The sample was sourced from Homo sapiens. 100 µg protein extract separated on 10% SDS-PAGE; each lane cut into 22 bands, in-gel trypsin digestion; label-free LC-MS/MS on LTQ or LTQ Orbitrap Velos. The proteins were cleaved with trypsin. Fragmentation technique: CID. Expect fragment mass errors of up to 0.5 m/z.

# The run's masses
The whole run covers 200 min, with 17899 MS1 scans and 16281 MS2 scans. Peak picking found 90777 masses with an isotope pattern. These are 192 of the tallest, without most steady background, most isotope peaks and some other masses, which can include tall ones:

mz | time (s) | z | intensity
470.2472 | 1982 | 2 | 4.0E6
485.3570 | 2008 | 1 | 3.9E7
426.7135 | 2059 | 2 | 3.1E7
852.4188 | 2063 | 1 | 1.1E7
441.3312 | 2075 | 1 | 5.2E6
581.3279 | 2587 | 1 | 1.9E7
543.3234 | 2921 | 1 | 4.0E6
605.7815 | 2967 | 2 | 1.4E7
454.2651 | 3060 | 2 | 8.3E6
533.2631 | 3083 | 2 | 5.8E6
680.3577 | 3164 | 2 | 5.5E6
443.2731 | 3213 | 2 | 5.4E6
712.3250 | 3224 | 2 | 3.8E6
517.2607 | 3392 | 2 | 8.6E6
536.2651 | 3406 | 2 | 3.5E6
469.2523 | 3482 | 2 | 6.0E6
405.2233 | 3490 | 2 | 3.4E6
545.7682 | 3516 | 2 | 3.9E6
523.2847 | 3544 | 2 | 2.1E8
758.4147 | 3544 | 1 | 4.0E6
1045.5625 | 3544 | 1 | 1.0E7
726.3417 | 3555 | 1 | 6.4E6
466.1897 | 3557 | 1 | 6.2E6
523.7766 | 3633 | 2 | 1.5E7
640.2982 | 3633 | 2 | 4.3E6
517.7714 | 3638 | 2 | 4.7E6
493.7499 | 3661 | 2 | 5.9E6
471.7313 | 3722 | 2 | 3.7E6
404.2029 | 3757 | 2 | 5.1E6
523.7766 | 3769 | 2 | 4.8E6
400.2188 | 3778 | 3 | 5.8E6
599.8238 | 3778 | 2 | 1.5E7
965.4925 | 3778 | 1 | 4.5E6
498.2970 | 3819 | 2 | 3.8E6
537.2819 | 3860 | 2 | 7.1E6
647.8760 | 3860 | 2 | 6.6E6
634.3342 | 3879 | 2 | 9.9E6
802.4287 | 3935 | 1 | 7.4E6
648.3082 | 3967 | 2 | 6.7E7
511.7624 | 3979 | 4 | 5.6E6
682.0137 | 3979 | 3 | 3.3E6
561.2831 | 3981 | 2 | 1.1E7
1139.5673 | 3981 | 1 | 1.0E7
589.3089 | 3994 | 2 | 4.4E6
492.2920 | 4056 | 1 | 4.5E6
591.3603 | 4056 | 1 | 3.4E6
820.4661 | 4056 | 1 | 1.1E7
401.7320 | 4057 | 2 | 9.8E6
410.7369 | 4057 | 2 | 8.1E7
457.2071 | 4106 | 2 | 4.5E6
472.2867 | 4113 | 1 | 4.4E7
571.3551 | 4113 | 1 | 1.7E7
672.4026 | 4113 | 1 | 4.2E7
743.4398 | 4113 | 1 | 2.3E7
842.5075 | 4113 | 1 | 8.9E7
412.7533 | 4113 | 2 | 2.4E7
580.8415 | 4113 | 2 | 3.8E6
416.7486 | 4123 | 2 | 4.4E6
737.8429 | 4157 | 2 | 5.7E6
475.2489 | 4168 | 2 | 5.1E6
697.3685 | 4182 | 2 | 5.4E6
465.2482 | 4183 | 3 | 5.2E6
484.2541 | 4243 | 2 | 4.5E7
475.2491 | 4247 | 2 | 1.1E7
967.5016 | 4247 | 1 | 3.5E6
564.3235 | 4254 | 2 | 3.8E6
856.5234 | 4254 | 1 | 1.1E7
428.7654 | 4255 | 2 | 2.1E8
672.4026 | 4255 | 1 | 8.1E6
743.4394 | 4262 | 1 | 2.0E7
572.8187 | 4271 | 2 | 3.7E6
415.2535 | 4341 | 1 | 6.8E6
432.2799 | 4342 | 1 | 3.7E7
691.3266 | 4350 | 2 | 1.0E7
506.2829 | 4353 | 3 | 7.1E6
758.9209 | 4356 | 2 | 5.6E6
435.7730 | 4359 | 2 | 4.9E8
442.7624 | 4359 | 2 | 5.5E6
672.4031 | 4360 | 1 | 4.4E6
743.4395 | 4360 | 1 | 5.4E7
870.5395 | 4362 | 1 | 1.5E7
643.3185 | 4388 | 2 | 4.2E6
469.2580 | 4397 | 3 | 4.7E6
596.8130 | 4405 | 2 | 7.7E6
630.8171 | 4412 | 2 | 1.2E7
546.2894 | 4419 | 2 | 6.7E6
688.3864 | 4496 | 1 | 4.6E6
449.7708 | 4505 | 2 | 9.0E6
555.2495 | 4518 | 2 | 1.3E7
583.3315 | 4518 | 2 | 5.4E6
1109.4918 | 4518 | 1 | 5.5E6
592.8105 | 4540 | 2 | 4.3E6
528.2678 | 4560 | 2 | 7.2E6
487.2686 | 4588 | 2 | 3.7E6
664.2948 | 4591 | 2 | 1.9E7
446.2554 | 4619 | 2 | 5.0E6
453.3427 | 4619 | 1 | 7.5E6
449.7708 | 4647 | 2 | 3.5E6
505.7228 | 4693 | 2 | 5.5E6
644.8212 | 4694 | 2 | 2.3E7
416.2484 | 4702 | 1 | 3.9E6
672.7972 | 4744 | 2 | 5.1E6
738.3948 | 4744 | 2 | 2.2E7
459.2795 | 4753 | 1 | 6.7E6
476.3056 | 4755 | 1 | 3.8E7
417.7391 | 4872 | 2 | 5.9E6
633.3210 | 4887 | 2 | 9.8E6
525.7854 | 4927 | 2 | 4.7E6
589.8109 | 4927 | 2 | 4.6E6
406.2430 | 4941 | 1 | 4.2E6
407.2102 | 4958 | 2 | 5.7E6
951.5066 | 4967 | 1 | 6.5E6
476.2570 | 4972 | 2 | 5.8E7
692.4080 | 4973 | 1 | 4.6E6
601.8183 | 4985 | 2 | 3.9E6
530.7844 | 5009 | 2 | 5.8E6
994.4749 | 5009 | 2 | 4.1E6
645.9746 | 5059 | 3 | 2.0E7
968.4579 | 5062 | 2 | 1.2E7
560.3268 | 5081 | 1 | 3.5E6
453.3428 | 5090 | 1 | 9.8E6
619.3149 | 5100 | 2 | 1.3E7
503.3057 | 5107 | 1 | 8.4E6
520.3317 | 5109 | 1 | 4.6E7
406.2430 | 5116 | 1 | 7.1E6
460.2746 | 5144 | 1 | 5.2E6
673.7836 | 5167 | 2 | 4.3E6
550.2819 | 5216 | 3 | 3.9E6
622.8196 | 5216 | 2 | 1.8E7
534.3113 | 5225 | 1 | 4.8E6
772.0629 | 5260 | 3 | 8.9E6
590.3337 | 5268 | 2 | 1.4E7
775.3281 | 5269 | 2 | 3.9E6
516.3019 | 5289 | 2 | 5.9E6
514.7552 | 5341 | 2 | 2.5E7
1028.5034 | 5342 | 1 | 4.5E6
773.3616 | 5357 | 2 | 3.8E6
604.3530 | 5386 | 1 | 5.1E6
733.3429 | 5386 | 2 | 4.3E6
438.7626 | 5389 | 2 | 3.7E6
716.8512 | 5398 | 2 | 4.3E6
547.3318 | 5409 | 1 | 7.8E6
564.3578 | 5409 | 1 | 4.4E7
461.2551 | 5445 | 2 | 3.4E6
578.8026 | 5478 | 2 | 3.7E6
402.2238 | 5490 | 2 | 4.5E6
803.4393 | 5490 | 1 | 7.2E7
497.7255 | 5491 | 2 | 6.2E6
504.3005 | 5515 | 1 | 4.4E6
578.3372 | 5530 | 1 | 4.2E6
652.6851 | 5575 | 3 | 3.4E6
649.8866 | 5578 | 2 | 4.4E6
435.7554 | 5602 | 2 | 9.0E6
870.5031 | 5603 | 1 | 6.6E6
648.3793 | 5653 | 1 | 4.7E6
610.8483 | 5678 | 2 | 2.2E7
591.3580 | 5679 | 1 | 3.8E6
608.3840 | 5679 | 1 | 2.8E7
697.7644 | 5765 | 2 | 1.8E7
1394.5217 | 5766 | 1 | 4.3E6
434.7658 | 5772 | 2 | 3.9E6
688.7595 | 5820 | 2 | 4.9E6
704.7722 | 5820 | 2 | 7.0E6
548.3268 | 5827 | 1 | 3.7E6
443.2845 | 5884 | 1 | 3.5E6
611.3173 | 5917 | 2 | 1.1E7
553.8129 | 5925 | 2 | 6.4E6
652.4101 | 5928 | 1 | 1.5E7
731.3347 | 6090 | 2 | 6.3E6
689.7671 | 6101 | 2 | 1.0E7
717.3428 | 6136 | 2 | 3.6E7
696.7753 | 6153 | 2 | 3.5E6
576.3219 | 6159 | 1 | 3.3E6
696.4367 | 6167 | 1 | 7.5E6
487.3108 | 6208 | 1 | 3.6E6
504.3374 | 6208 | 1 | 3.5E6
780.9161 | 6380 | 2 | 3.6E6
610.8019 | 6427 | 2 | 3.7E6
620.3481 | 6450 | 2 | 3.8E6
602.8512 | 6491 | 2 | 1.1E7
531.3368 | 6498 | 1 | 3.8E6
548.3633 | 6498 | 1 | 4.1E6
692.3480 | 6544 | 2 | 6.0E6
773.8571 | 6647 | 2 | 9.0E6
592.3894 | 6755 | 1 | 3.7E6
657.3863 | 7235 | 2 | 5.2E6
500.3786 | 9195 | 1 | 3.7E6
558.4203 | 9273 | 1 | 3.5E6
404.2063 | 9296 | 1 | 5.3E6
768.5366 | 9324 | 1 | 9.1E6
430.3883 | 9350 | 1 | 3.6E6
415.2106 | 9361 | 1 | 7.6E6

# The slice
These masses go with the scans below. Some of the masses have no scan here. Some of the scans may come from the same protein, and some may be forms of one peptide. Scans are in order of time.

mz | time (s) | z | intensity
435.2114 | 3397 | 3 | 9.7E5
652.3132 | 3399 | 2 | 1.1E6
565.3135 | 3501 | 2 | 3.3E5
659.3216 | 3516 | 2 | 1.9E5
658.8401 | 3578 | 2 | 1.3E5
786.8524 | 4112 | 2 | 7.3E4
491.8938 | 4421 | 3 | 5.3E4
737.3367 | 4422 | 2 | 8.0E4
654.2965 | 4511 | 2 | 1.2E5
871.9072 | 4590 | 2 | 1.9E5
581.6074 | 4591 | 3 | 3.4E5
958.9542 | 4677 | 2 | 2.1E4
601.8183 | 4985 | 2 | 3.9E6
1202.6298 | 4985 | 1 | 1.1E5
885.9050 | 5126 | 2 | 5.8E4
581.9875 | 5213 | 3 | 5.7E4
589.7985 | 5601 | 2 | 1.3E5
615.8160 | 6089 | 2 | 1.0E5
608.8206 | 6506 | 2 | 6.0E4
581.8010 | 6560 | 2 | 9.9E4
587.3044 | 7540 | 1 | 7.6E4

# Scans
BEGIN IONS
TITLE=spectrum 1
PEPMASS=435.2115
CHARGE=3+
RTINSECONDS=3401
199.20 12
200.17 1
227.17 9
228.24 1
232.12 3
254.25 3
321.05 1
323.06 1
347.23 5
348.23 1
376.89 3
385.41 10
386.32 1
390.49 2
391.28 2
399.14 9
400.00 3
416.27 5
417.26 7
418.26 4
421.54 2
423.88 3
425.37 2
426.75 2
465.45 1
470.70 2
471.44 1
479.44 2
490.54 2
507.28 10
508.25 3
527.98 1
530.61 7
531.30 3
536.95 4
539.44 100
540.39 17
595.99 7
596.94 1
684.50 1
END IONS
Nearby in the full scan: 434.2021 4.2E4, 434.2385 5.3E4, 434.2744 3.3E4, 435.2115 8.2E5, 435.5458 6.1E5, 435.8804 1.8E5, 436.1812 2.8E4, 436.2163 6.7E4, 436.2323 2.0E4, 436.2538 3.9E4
Ion assignments:
ion	m/z
y2 +GR	232.12
y3 +D	347.23
y4 +C(cam)	507.28
y4++	254.25
y9++	539.44
y10++ +I	595.99
b2 +LI	227.17
b7++	399.14
b8++ +C(cam)	479.44
b9++ +D	536.95
a2	199.20
y4 iso1	508.25
Peptide matches: {"LIVHNGYC(cam)DGR": "firm, 99%"}
Source protein: Retinol-binding protein 4 (RBP4, P02753)

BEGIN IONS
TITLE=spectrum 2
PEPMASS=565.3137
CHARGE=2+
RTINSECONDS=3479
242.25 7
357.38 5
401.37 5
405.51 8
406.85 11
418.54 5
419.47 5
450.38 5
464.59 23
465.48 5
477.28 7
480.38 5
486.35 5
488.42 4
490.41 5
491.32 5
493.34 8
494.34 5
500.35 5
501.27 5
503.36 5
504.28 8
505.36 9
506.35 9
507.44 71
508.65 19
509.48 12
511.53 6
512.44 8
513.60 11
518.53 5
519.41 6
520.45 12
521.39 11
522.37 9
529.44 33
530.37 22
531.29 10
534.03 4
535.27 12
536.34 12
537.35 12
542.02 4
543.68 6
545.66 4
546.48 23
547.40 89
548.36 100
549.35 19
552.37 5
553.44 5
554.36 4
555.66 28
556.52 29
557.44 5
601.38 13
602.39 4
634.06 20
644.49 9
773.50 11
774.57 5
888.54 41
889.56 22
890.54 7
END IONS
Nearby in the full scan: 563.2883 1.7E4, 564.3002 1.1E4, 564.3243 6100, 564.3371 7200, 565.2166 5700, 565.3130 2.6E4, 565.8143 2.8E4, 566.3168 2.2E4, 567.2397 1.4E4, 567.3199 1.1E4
Ion assignments:
ion	m/z
y4	529.44
y5 +D	644.49
y6 +E	773.50
b3 +ELN	357.38
b4 +E	486.35
b5 +D	601.38
y4-NH3	512.44
prec-H2O++	556.52
b5 iso1	602.39
y6 iso1	774.57
Peptide matches: {"ELNEDLKLR": "fair, 65%"}
Source protein: Coiled-coil domain-containing protein 196 (CCDC196, A0A1B0GTZ2), if the peptide is right

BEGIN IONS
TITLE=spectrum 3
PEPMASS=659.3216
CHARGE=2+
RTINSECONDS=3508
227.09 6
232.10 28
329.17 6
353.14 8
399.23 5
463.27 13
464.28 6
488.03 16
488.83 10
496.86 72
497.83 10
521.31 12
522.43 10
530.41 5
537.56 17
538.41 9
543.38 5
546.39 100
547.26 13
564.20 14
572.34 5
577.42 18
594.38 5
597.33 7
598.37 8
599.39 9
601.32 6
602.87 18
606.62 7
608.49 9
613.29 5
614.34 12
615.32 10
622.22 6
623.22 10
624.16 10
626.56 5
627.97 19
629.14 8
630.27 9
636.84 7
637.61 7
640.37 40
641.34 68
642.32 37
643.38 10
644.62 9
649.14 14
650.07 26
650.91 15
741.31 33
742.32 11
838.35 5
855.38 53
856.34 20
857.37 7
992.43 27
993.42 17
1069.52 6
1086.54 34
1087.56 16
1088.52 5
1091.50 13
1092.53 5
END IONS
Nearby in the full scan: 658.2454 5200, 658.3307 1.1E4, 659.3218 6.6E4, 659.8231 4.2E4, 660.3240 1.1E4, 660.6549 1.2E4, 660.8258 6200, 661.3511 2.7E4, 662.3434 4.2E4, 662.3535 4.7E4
Compared with scan 1, this peptide measures about 14.02 Da heavier. Shared peaks include scan 1's b2, b7++ and y2. Moved by the same mass, divided by the ion's charge: that scan's y4 to 521.31, y9++ to 546.39, y10++ to 602.87.
Ion assignments:
ion	m/z
y2 +GR	232.10
y4 +C(pam)D	521.31
y6 +GY	741.31
y7 +N	855.38
y8 +H	992.43
y8++	496.86
y9 +V	1091.50
y9++	546.39
y10++ +I	602.87
b2 +LI	227.09
b4 +VH	463.27
b5 +N	577.42
b7++ +GY	399.23
b9 +C(pam)D	1086.54
b10++ +G	572.34
y3-H2O	329.17
y7-NH3	838.35
b9-NH3	1069.52
y6 iso1	742.32
y7 iso1	856.34
y8 iso1	993.42
b9 iso1	1087.56
y9 iso1	1092.53
Peptide matches: {"LIVHNGYC(pam)DGR": "fair, 70%"}
Source protein: Retinol-binding protein 4 (RBP4, P02753), if the peptide is right

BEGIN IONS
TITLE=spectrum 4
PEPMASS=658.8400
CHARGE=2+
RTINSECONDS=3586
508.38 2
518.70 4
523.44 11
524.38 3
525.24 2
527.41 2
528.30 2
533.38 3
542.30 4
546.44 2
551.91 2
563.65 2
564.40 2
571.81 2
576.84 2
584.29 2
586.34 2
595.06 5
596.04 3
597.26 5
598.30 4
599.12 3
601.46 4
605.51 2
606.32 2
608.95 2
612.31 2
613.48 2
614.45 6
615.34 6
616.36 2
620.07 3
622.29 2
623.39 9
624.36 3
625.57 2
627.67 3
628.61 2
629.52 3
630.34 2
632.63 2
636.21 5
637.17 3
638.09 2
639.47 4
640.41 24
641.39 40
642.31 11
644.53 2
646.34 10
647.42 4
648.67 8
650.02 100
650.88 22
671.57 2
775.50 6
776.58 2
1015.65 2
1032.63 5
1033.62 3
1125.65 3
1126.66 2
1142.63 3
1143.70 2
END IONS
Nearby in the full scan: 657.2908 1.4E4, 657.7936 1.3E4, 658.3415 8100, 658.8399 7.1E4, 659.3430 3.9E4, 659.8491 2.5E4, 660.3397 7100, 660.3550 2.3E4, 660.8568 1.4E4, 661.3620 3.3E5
Ion assignments:
ion	m/z
y4	533.38
y5 +L	646.34
y6 +E	775.50
y8 +QE	1032.63
b4	542.30
b9	1142.63
b9-NH3	1125.65
prec-H2O++	650.02
y5 iso1	647.42
y6 iso1	776.58
y8 iso1	1033.62
b9-NH3 iso1	1126.66
b9 iso1	1143.70
Peptide matches: {"QRQEELC(pam)LAR": "fair, 70%"}
Source protein: Retinol-binding protein 4 (RBP4, P02753), if the peptide is right

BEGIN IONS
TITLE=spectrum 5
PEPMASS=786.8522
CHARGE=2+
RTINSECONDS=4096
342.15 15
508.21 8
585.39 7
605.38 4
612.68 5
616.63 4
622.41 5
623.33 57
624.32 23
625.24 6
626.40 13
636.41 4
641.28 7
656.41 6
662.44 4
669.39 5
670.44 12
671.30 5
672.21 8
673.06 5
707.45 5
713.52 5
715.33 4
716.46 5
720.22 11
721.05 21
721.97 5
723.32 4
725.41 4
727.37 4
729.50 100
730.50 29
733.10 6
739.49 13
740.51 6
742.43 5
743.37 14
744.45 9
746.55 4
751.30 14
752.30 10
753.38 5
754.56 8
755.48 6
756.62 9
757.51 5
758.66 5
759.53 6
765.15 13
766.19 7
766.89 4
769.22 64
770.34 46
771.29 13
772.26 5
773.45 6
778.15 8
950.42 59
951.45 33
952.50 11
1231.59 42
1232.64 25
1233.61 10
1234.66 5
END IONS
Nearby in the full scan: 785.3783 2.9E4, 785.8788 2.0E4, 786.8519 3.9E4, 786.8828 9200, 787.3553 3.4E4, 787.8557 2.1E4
Ion assignments:
ion	m/z
y3 +PEP	342.15
y6 +PPS	623.33
b7	950.42
b10 +PPS	1231.59
b12++ +PE	729.50
y5-H2O	508.21
y6-H2O	605.38
b6-NH3	773.45
y6 iso1	624.32
b7 iso1	951.45
b10 iso1	1232.64
Peptide matches: {"KFQEQEC(cam)PPSPEP": "tentative, 55%"}
Source protein: Ras-related protein R-Ras2 (RRAS2, P62070), if the peptide is right

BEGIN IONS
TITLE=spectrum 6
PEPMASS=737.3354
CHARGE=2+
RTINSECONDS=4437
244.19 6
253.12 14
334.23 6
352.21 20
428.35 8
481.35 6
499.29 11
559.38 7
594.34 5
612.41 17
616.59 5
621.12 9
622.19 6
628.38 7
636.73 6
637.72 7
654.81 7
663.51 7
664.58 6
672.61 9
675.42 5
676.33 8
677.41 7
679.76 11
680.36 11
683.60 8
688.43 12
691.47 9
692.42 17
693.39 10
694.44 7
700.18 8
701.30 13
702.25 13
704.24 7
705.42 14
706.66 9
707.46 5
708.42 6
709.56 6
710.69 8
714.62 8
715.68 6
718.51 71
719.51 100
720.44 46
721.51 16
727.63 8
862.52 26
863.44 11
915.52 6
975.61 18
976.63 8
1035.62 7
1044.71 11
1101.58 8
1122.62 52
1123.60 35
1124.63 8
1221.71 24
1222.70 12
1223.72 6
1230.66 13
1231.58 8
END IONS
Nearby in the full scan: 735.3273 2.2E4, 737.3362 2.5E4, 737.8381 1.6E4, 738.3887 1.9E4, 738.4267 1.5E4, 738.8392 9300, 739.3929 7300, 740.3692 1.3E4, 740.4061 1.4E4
Ion assignments:
ion	m/z
y2 +PK	244.19
y5 +GEE	559.38
y7 +C(cam)E(me)	862.52
y8 +L	975.61
y9 +F	1122.62
y10 +V	1221.71
b2 +DH	253.12
b3 +V	352.21
b4 +F	499.29
b5 +L	612.41
b7 +C(cam)E(me)	915.52
b9 +GE	1101.58
b10 +E	1230.66
b3-H2O	334.23
b4-H2O	481.35
b5-H2O	594.34
y7 iso1	863.44
y8 iso1	976.63
y9 iso1	1123.60
y10 iso1	1222.70
b10 iso1	1231.58
Peptide matches: {"DHVFLC(cam)E(me)GEEPK": "good, 85%"}
Source protein: Jupiter microtubule associated homolog 2 (JPT2, Q9H910)

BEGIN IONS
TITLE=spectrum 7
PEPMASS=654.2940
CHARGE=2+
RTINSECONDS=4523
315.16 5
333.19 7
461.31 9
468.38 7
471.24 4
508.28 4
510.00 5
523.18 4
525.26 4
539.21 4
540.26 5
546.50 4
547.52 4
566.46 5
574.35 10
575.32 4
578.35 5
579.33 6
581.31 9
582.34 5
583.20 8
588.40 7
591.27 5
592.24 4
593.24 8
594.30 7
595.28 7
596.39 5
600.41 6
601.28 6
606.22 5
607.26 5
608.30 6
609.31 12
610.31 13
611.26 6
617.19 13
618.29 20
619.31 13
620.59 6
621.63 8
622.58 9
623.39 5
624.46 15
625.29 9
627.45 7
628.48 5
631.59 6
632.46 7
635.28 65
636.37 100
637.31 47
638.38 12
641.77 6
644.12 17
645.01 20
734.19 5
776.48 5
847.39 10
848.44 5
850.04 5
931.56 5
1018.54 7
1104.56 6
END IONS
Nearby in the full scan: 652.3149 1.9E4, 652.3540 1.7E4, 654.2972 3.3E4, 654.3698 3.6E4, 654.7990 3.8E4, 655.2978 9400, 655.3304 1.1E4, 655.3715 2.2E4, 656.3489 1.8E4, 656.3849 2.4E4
Ion assignments:
ion	m/z
y3 +EGK	333.19
y4 +Q	461.31
y5 +L	574.35
y8 +DNQ	931.56
y9 +S	1018.54
y10++ +F	583.20
b5	606.22
b7 +QL	847.39
b9 +QE	1104.56
y3-H2O	315.16
y5 iso1	575.32
b7 iso1	848.44
Peptide matches: {"(fo)-NFSDNQLQEGK": "tentative, 40%"}
Source protein: Transgelin-2 (TAGLN2, P37802), if the peptide is right

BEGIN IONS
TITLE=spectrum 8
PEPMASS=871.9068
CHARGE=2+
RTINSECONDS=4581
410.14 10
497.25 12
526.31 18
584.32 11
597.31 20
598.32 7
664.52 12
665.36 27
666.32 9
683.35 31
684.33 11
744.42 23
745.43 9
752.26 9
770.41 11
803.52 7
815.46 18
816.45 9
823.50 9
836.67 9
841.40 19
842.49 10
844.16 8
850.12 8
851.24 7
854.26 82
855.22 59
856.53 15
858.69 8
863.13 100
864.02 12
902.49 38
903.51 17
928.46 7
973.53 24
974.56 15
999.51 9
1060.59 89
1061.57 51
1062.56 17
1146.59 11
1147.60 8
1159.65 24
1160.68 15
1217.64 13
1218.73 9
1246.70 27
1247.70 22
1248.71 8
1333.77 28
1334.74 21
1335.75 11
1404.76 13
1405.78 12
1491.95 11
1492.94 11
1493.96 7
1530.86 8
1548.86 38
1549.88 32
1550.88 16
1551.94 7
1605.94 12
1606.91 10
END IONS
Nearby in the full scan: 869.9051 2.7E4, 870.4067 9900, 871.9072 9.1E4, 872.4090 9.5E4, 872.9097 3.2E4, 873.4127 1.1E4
Ion assignments:
ion	m/z
y4	526.31
y5 +A	597.31
y6 +F	744.42
y7 +A	815.46
y8 +S	902.49
y9 +A	973.53
y10 +S	1060.59
y11 +V	1159.65
y12 +S	1246.70
y13 +S	1333.77
y14 +A	1404.76
y16 +GS	1548.86
y17 +G	1605.94
y17++	803.52
b5	410.14
b6 +S	497.25
b7 +S	584.32
b8 +V	683.35
b9 +S	770.41
b10 +A	841.40
b11 +S	928.46
b12 +A	999.51
b13 +F	1146.59
b14 +A	1217.64
b8-H2O	665.36
b10-H2O	823.50
prec-H2O++	863.13
y5 iso1	598.32
b8-H2O iso1	666.32
b8 iso1	684.33
y6 iso1	745.43
y7 iso1	816.45
b10 iso1	842.49
y8 iso1	903.51
y9 iso1	974.56
y10 iso1	1061.57
b13 iso1	1147.60
y11 iso1	1160.68
b14 iso1	1218.73
y12 iso1	1247.70
y13 iso1	1334.74
y16 iso1	1549.88
y17 iso1	1606.91
Peptide matches: {"HGGSASSVSASAFASTYR": "firm, 99%"}
Source protein: Lysyl oxidase homolog 1 (LOXL1, Q08397)

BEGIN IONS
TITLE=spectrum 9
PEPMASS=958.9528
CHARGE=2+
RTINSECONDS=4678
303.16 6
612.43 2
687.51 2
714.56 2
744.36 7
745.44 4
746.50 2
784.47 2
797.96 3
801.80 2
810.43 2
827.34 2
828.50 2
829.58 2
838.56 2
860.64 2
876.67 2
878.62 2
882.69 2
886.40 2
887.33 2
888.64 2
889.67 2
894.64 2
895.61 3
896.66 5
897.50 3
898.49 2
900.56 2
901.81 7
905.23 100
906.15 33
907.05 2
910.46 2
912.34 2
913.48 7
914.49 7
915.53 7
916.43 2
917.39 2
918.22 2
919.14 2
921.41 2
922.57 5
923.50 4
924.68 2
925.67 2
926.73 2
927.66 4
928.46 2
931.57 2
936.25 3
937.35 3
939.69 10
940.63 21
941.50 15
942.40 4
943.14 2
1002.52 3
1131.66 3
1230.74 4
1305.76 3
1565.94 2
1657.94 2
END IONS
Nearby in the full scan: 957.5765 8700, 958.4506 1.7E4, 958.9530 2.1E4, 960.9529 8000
Ion assignments:
ion	m/z
y6	687.51
y9 +GEE	1002.52
y10 +E	1131.66
y11 +C(pam)	1305.76
y15++	901.81
b7	915.53
b10 +GEE	1230.74
b14++	829.58
y8-H2O	927.66
b7 iso1	916.43
Peptide matches: {"DHVFLC(pam)EGEEPKSDLK": "tentative, 40%"}
Source protein: Jupiter microtubule associated homolog 2 (JPT2, Q9H910), if the peptide is right

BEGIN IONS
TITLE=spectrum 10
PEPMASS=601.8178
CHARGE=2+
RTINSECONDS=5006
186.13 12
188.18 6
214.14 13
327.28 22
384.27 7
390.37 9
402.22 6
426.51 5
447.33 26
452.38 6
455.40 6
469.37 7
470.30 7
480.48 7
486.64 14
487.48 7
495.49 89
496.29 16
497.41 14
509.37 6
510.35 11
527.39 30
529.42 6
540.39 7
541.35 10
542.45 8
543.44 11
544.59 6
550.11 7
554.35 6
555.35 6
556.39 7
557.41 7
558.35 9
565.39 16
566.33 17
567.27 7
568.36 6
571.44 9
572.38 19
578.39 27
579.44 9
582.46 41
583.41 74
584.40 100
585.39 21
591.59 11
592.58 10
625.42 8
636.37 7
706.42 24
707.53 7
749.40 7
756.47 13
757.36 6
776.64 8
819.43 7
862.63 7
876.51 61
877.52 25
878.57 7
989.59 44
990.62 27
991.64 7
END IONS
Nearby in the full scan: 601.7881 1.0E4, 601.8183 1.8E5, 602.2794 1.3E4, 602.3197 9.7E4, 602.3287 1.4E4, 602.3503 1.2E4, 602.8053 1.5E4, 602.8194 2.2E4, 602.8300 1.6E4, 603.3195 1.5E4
Ion assignments:
ion	m/z
y3 +TNR	390.37
y4 +G	447.33
y5 +M	578.39
y6 +Q	706.42
y7 +L	819.43
y8 +G	876.51
y9 +I	989.59
y9++	495.49
b2 +NV	214.14
b3 +I	327.28
b4 +G	384.27
b5 +L	497.41
b6 +Q	625.42
b7 +M	756.47
b5-NH3	480.48
a2	186.13
a5	469.37
y5 iso1	579.44
y6 iso1	707.53
b7 iso1	757.36
y8 iso1	877.52
y9 iso1	990.62
Peptide matches: {"NVIGLQMGTNR": "firm, 99%"}
Source protein: Transgelin-2 (TAGLN2, P37802)

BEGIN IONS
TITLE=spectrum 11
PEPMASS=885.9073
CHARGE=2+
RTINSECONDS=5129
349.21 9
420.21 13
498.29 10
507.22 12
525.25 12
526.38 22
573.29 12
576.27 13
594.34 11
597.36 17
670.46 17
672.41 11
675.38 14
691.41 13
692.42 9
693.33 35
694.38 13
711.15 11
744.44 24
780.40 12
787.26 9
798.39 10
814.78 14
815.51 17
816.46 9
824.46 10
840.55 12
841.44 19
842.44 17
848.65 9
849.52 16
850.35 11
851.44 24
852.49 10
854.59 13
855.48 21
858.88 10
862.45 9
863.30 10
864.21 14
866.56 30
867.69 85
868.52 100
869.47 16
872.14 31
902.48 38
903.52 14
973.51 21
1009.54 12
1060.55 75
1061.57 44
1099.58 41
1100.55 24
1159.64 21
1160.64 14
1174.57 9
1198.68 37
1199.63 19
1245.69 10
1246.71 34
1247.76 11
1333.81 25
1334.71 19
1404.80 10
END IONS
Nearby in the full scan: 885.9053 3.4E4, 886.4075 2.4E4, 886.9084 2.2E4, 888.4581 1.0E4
Against scan 8, the neutral mass is about 28.00 Da heavier. Shared peaks include scan 8's y7, y8, y9, y10, y11, y12, y13 and y14. Moved by the same mass: that scan's b6 to 525.25, b9 to 798.39, b13 to 1174.57, b14 to 1245.69.
Ion assignments:
ion	m/z
y4	526.38
y5 +A	597.36
y6 +F	744.44
y7 +A	815.51
y8 +S	902.48
y9 +A	973.51
y10 +S	1060.55
y11 +V	1159.64
y12 +S	1246.71
y13 +S	1333.81
y14 +A	1404.80
b6	525.25
b9 +SVS	798.39
b13	1174.57
b14 +A	1245.69
b4-H2O	349.21
b5-H2O	420.21
b6-H2O	507.22
b7-H2O	594.34
b8-H2O	693.33
b9-H2O	780.40
b10-H2O	851.44
b12-H2O	1009.54
a10	841.44
b8-H2O iso1	694.38
y7 iso1	816.46
b10-H2O iso1	852.49
y8 iso1	903.52
y10 iso1	1061.57
y11 iso1	1160.64
y12 iso1	1247.76
y13 iso1	1334.71
Peptide matches: {"(fo)-HGGSASSVSASAFASTYR": "tentative, 50%", "HGGS(fo)ASSVSASAFASTYR": "speculative, 30%"}
The doubt is over which residue is modified.
Source protein: Lysyl oxidase homolog 1 (LOXL1, Q08397), if the peptide is right

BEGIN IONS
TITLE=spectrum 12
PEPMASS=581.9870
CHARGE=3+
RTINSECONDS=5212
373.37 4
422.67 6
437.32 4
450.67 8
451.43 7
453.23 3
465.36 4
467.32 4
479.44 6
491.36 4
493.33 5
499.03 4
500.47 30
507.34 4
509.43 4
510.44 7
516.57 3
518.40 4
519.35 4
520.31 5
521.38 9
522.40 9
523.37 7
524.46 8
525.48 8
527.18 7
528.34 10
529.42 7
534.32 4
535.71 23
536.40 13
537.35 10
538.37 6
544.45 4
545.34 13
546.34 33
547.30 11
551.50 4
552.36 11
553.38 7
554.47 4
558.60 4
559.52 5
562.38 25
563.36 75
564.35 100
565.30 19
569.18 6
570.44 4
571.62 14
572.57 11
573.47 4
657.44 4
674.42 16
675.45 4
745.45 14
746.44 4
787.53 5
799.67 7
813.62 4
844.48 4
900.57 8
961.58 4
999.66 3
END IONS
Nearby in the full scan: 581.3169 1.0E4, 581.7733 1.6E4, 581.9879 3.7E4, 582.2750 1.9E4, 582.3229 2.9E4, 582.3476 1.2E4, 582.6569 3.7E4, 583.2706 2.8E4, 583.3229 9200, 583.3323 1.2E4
Ion assignments:
ion	m/z
y5	546.34
y6 +Q	674.42
y7 +A	745.45
y8 +V	844.48
y9++ +L	479.44
b7	787.53
b8 +L	900.57
b9 +V	999.66
b9++	500.47
b10++ +A	535.71
y5-H2O	528.34
y5 iso1	547.30
y6 iso1	675.45
y7 iso1	746.44
Peptide matches: {"DLKETTVLVAQN(deam)GNIK": "fair, 75%", "DLKETTVLVAQNGN(deam)IK": "speculative, 10%", "DLKETTVLVAQ(deam)NGNIK": "speculative, 10%"}
The doubt is over which residue is modified.
Source protein: Versican core protein (VCAN, P13611)

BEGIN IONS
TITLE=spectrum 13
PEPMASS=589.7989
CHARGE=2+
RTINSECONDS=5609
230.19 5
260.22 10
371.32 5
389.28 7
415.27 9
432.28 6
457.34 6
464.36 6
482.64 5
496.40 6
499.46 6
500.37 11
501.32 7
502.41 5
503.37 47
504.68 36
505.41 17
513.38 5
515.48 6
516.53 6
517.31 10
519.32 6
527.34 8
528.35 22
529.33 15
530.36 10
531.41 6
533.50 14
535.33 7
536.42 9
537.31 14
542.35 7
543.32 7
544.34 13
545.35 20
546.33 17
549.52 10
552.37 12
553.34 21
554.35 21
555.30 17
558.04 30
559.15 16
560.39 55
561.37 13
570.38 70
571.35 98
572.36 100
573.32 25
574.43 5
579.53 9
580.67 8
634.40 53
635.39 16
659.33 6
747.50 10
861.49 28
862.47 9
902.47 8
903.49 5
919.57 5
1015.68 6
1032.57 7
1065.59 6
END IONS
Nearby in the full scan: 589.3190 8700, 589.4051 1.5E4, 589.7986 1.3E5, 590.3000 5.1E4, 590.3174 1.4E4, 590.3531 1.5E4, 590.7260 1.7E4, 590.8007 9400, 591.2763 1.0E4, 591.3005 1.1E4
Ion assignments:
ion	m/z
y2 +LK	260.22
y3 +E	389.28
y4 +N	503.37
y5 +M	634.40
y6 +L	747.50
y7 +N	861.49
y8++ +M(ox)	504.68
y9 +G	1065.59
y9++	533.50
b4	432.28
b5 +L	545.35
b8 +MNE	919.57
b9 +L	1032.57
y3-H2O	371.32
b4-NH3	415.27
b5-H2O	527.34
b5-NH3	528.35
b6-NH3	659.33
b8-NH3	902.47
y5 iso1	635.39
y7 iso1	862.47
b8-NH3 iso1	903.49
Peptide matches: {"LGM(ox)NLMNELK": "firm, 99%"}
Source protein: Tumor protein D53 (TPD52L1, Q16890)

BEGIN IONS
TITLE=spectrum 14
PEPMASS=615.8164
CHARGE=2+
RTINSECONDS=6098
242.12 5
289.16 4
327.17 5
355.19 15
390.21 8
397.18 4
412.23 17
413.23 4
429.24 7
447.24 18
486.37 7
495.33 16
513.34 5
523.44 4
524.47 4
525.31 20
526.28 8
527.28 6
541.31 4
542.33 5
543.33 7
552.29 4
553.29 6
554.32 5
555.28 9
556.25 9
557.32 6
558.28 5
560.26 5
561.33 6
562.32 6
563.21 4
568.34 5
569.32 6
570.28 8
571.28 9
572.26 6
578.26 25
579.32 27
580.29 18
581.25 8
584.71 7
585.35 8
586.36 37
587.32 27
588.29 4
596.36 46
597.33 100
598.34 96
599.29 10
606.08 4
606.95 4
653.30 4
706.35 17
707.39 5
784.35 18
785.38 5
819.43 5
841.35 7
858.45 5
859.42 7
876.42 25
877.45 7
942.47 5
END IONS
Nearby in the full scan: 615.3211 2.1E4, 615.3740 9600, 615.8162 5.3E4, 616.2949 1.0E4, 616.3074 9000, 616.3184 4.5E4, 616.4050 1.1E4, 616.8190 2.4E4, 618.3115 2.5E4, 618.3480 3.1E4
Relative to scan 10, the neutral mass is about 28.00 Da heavier. Shared peaks include that scan's y3, y4, y5, y6, y7, y8 and y9++. Shifted by that mass: scan 10's b2 to 242.12, b3 to 355.19, b4 to 412.23, b5 to 525.31, b6 to 653.30.
Ion assignments:
ion	m/z
y2 +NR	289.16
y3 +T	390.21
y4 +G	447.24
y5 +M	578.26
y6 +Q	706.35
y7 +L	819.43
y8 +G	876.42
y9++ +I	495.33
b2 +(fo)-NV	242.12
b3 +I	355.19
b4 +G	412.23
b5 +L	525.31
b6 +Q	653.30
b7 +M	784.35
b8 +G	841.35
b9 +T	942.47
y4-H2O	429.24
y5-H2O	560.26
y5-NH3	561.33
y8-H2O	858.45
y8-NH3	859.42
a3	327.17
b4 iso1	413.23
b5 iso1	526.28
y6 iso1	707.39
b7 iso1	785.38
y8 iso1	877.45
Peptide matches: {"(fo)-NVIGLQMGTNR": "good, 90%"}
Source protein: Transgelin-2 (TAGLN2, P37802)

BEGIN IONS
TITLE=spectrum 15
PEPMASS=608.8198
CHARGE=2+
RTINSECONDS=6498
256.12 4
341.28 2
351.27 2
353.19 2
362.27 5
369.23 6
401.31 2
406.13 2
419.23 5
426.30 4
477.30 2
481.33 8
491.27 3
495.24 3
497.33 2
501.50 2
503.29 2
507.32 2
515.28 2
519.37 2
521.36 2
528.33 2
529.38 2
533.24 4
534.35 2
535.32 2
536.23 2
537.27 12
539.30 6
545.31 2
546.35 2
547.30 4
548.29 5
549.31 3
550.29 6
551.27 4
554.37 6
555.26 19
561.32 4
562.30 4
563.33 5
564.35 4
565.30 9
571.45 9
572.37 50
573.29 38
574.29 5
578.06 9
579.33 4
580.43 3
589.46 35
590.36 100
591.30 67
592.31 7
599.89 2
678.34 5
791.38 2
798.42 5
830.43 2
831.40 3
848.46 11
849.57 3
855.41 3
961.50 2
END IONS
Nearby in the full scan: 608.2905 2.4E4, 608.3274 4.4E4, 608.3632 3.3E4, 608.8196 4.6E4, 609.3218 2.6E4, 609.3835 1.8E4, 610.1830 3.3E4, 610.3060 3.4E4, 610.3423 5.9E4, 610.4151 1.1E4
Ion assignments:
ion	m/z
y3 +TNK	362.27
y4 +G	419.23
y5 +M	550.29
y6 +Q	678.34
y7 +L	791.38
y8 +G	848.46
y9 +I	961.50
b2 +(fo)-NI	256.12
b3 +I	369.23
b4 +G	426.30
b5 +L	539.30
b7 +QM	798.42
b8 +G	855.41
y5-NH3	533.24
y8-H2O	830.43
y8-NH3	831.40
b3-H2O	351.27
b5-H2O	521.36
a3	341.28
y8 iso1	849.57
Peptide matches: {"(fo)-NIIGLQMGTNK": "tentative, 40%"}
Source protein: Calponin-1 (CNN1, P51911), if the peptide is right

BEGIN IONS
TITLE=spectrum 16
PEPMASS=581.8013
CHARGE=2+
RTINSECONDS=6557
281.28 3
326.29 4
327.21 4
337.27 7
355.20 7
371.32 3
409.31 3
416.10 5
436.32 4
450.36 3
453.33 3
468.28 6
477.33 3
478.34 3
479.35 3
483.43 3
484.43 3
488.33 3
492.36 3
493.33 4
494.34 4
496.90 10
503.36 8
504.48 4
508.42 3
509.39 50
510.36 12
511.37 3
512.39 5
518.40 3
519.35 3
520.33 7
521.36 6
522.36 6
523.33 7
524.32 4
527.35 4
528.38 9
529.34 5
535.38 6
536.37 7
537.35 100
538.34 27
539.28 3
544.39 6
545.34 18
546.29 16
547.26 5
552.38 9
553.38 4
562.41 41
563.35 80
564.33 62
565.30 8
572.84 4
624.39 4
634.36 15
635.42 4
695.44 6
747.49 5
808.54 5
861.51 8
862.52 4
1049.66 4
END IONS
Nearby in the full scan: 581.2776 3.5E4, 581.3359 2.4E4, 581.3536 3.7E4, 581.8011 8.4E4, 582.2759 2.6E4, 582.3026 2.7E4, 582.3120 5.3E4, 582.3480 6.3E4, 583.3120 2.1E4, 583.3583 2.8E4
Relative to scan 13, this peptide measures about 16.00 Da lighter. Recurring here: scan 13's y4, y5, y6 and y7. Moved by the same mass, divided by the ion's charge: that scan's b4 to 416.10, y8++ to 496.90, y9 to 1049.66.
Ion assignments:
ion	m/z
y4	503.36
y5 +M	634.36
y6 +L	747.49
y7 +N	861.51
y8++ +M	496.90
y9 +G	1049.66
b4	416.10
y3-H2O	371.32
b5-NH3	512.39
y5 iso1	635.42
y7 iso1	862.52
Peptide matches: {"LGMNLMNELK": "good, 90%"}
Source protein: Tumor protein D53 (TPD52L1, Q16890)

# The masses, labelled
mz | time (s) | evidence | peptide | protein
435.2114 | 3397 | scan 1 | LIVHNGYC(cam)DGR | RBP4
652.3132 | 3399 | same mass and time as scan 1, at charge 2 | LIVHNGYC(cam)DGR | RBP4
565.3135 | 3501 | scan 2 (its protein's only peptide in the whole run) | ELNEDLKLR (uncertain) | CCDC196, if the peptide is right (rests on one peptide)
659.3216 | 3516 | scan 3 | LIVHNGYC(pam)DGR (uncertain) | RBP4, if the peptide is right
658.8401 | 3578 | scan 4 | QRQEELC(pam)LAR (uncertain) | RBP4, if the peptide is right
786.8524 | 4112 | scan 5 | KFQEQEC(cam)PPSPEP (uncertain) | RRAS2, if the peptide is right
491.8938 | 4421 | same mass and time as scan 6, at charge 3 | DHVFLC(cam)E(me)GEEPK | JPT2
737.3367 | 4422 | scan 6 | DHVFLC(cam)E(me)GEEPK | JPT2
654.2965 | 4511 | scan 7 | (fo)-NFSDNQLQEGK (only a guess) | TAGLN2, if the peptide is right
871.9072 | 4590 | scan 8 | HGGSASSVSASAFASTYR | LOXL1
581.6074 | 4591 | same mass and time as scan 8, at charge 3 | HGGSASSVSASAFASTYR | LOXL1
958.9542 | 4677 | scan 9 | DHVFLC(pam)EGEEPKSDLK (only a guess) | JPT2, if the peptide is right
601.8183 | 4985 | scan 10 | NVIGLQMGTNR | TAGLN2
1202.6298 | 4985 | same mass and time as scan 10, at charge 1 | NVIGLQMGTNR | TAGLN2
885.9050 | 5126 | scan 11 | (fo)-HGGSASSVSASAFASTYR (uncertain) | LOXL1, if the peptide is right
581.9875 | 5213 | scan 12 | DLKETTVLVAQN(deam)GNIK (site uncertain) | VCAN
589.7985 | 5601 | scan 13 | LGM(ox)NLMNELK | TPD52L1
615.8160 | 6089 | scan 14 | (fo)-NVIGLQMGTNR | TAGLN2
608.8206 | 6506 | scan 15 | (fo)-NIIGLQMGTNK (only a guess) | CNN1, if the peptide is right
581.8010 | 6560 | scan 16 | LGMNLMNELK | TPD52L1
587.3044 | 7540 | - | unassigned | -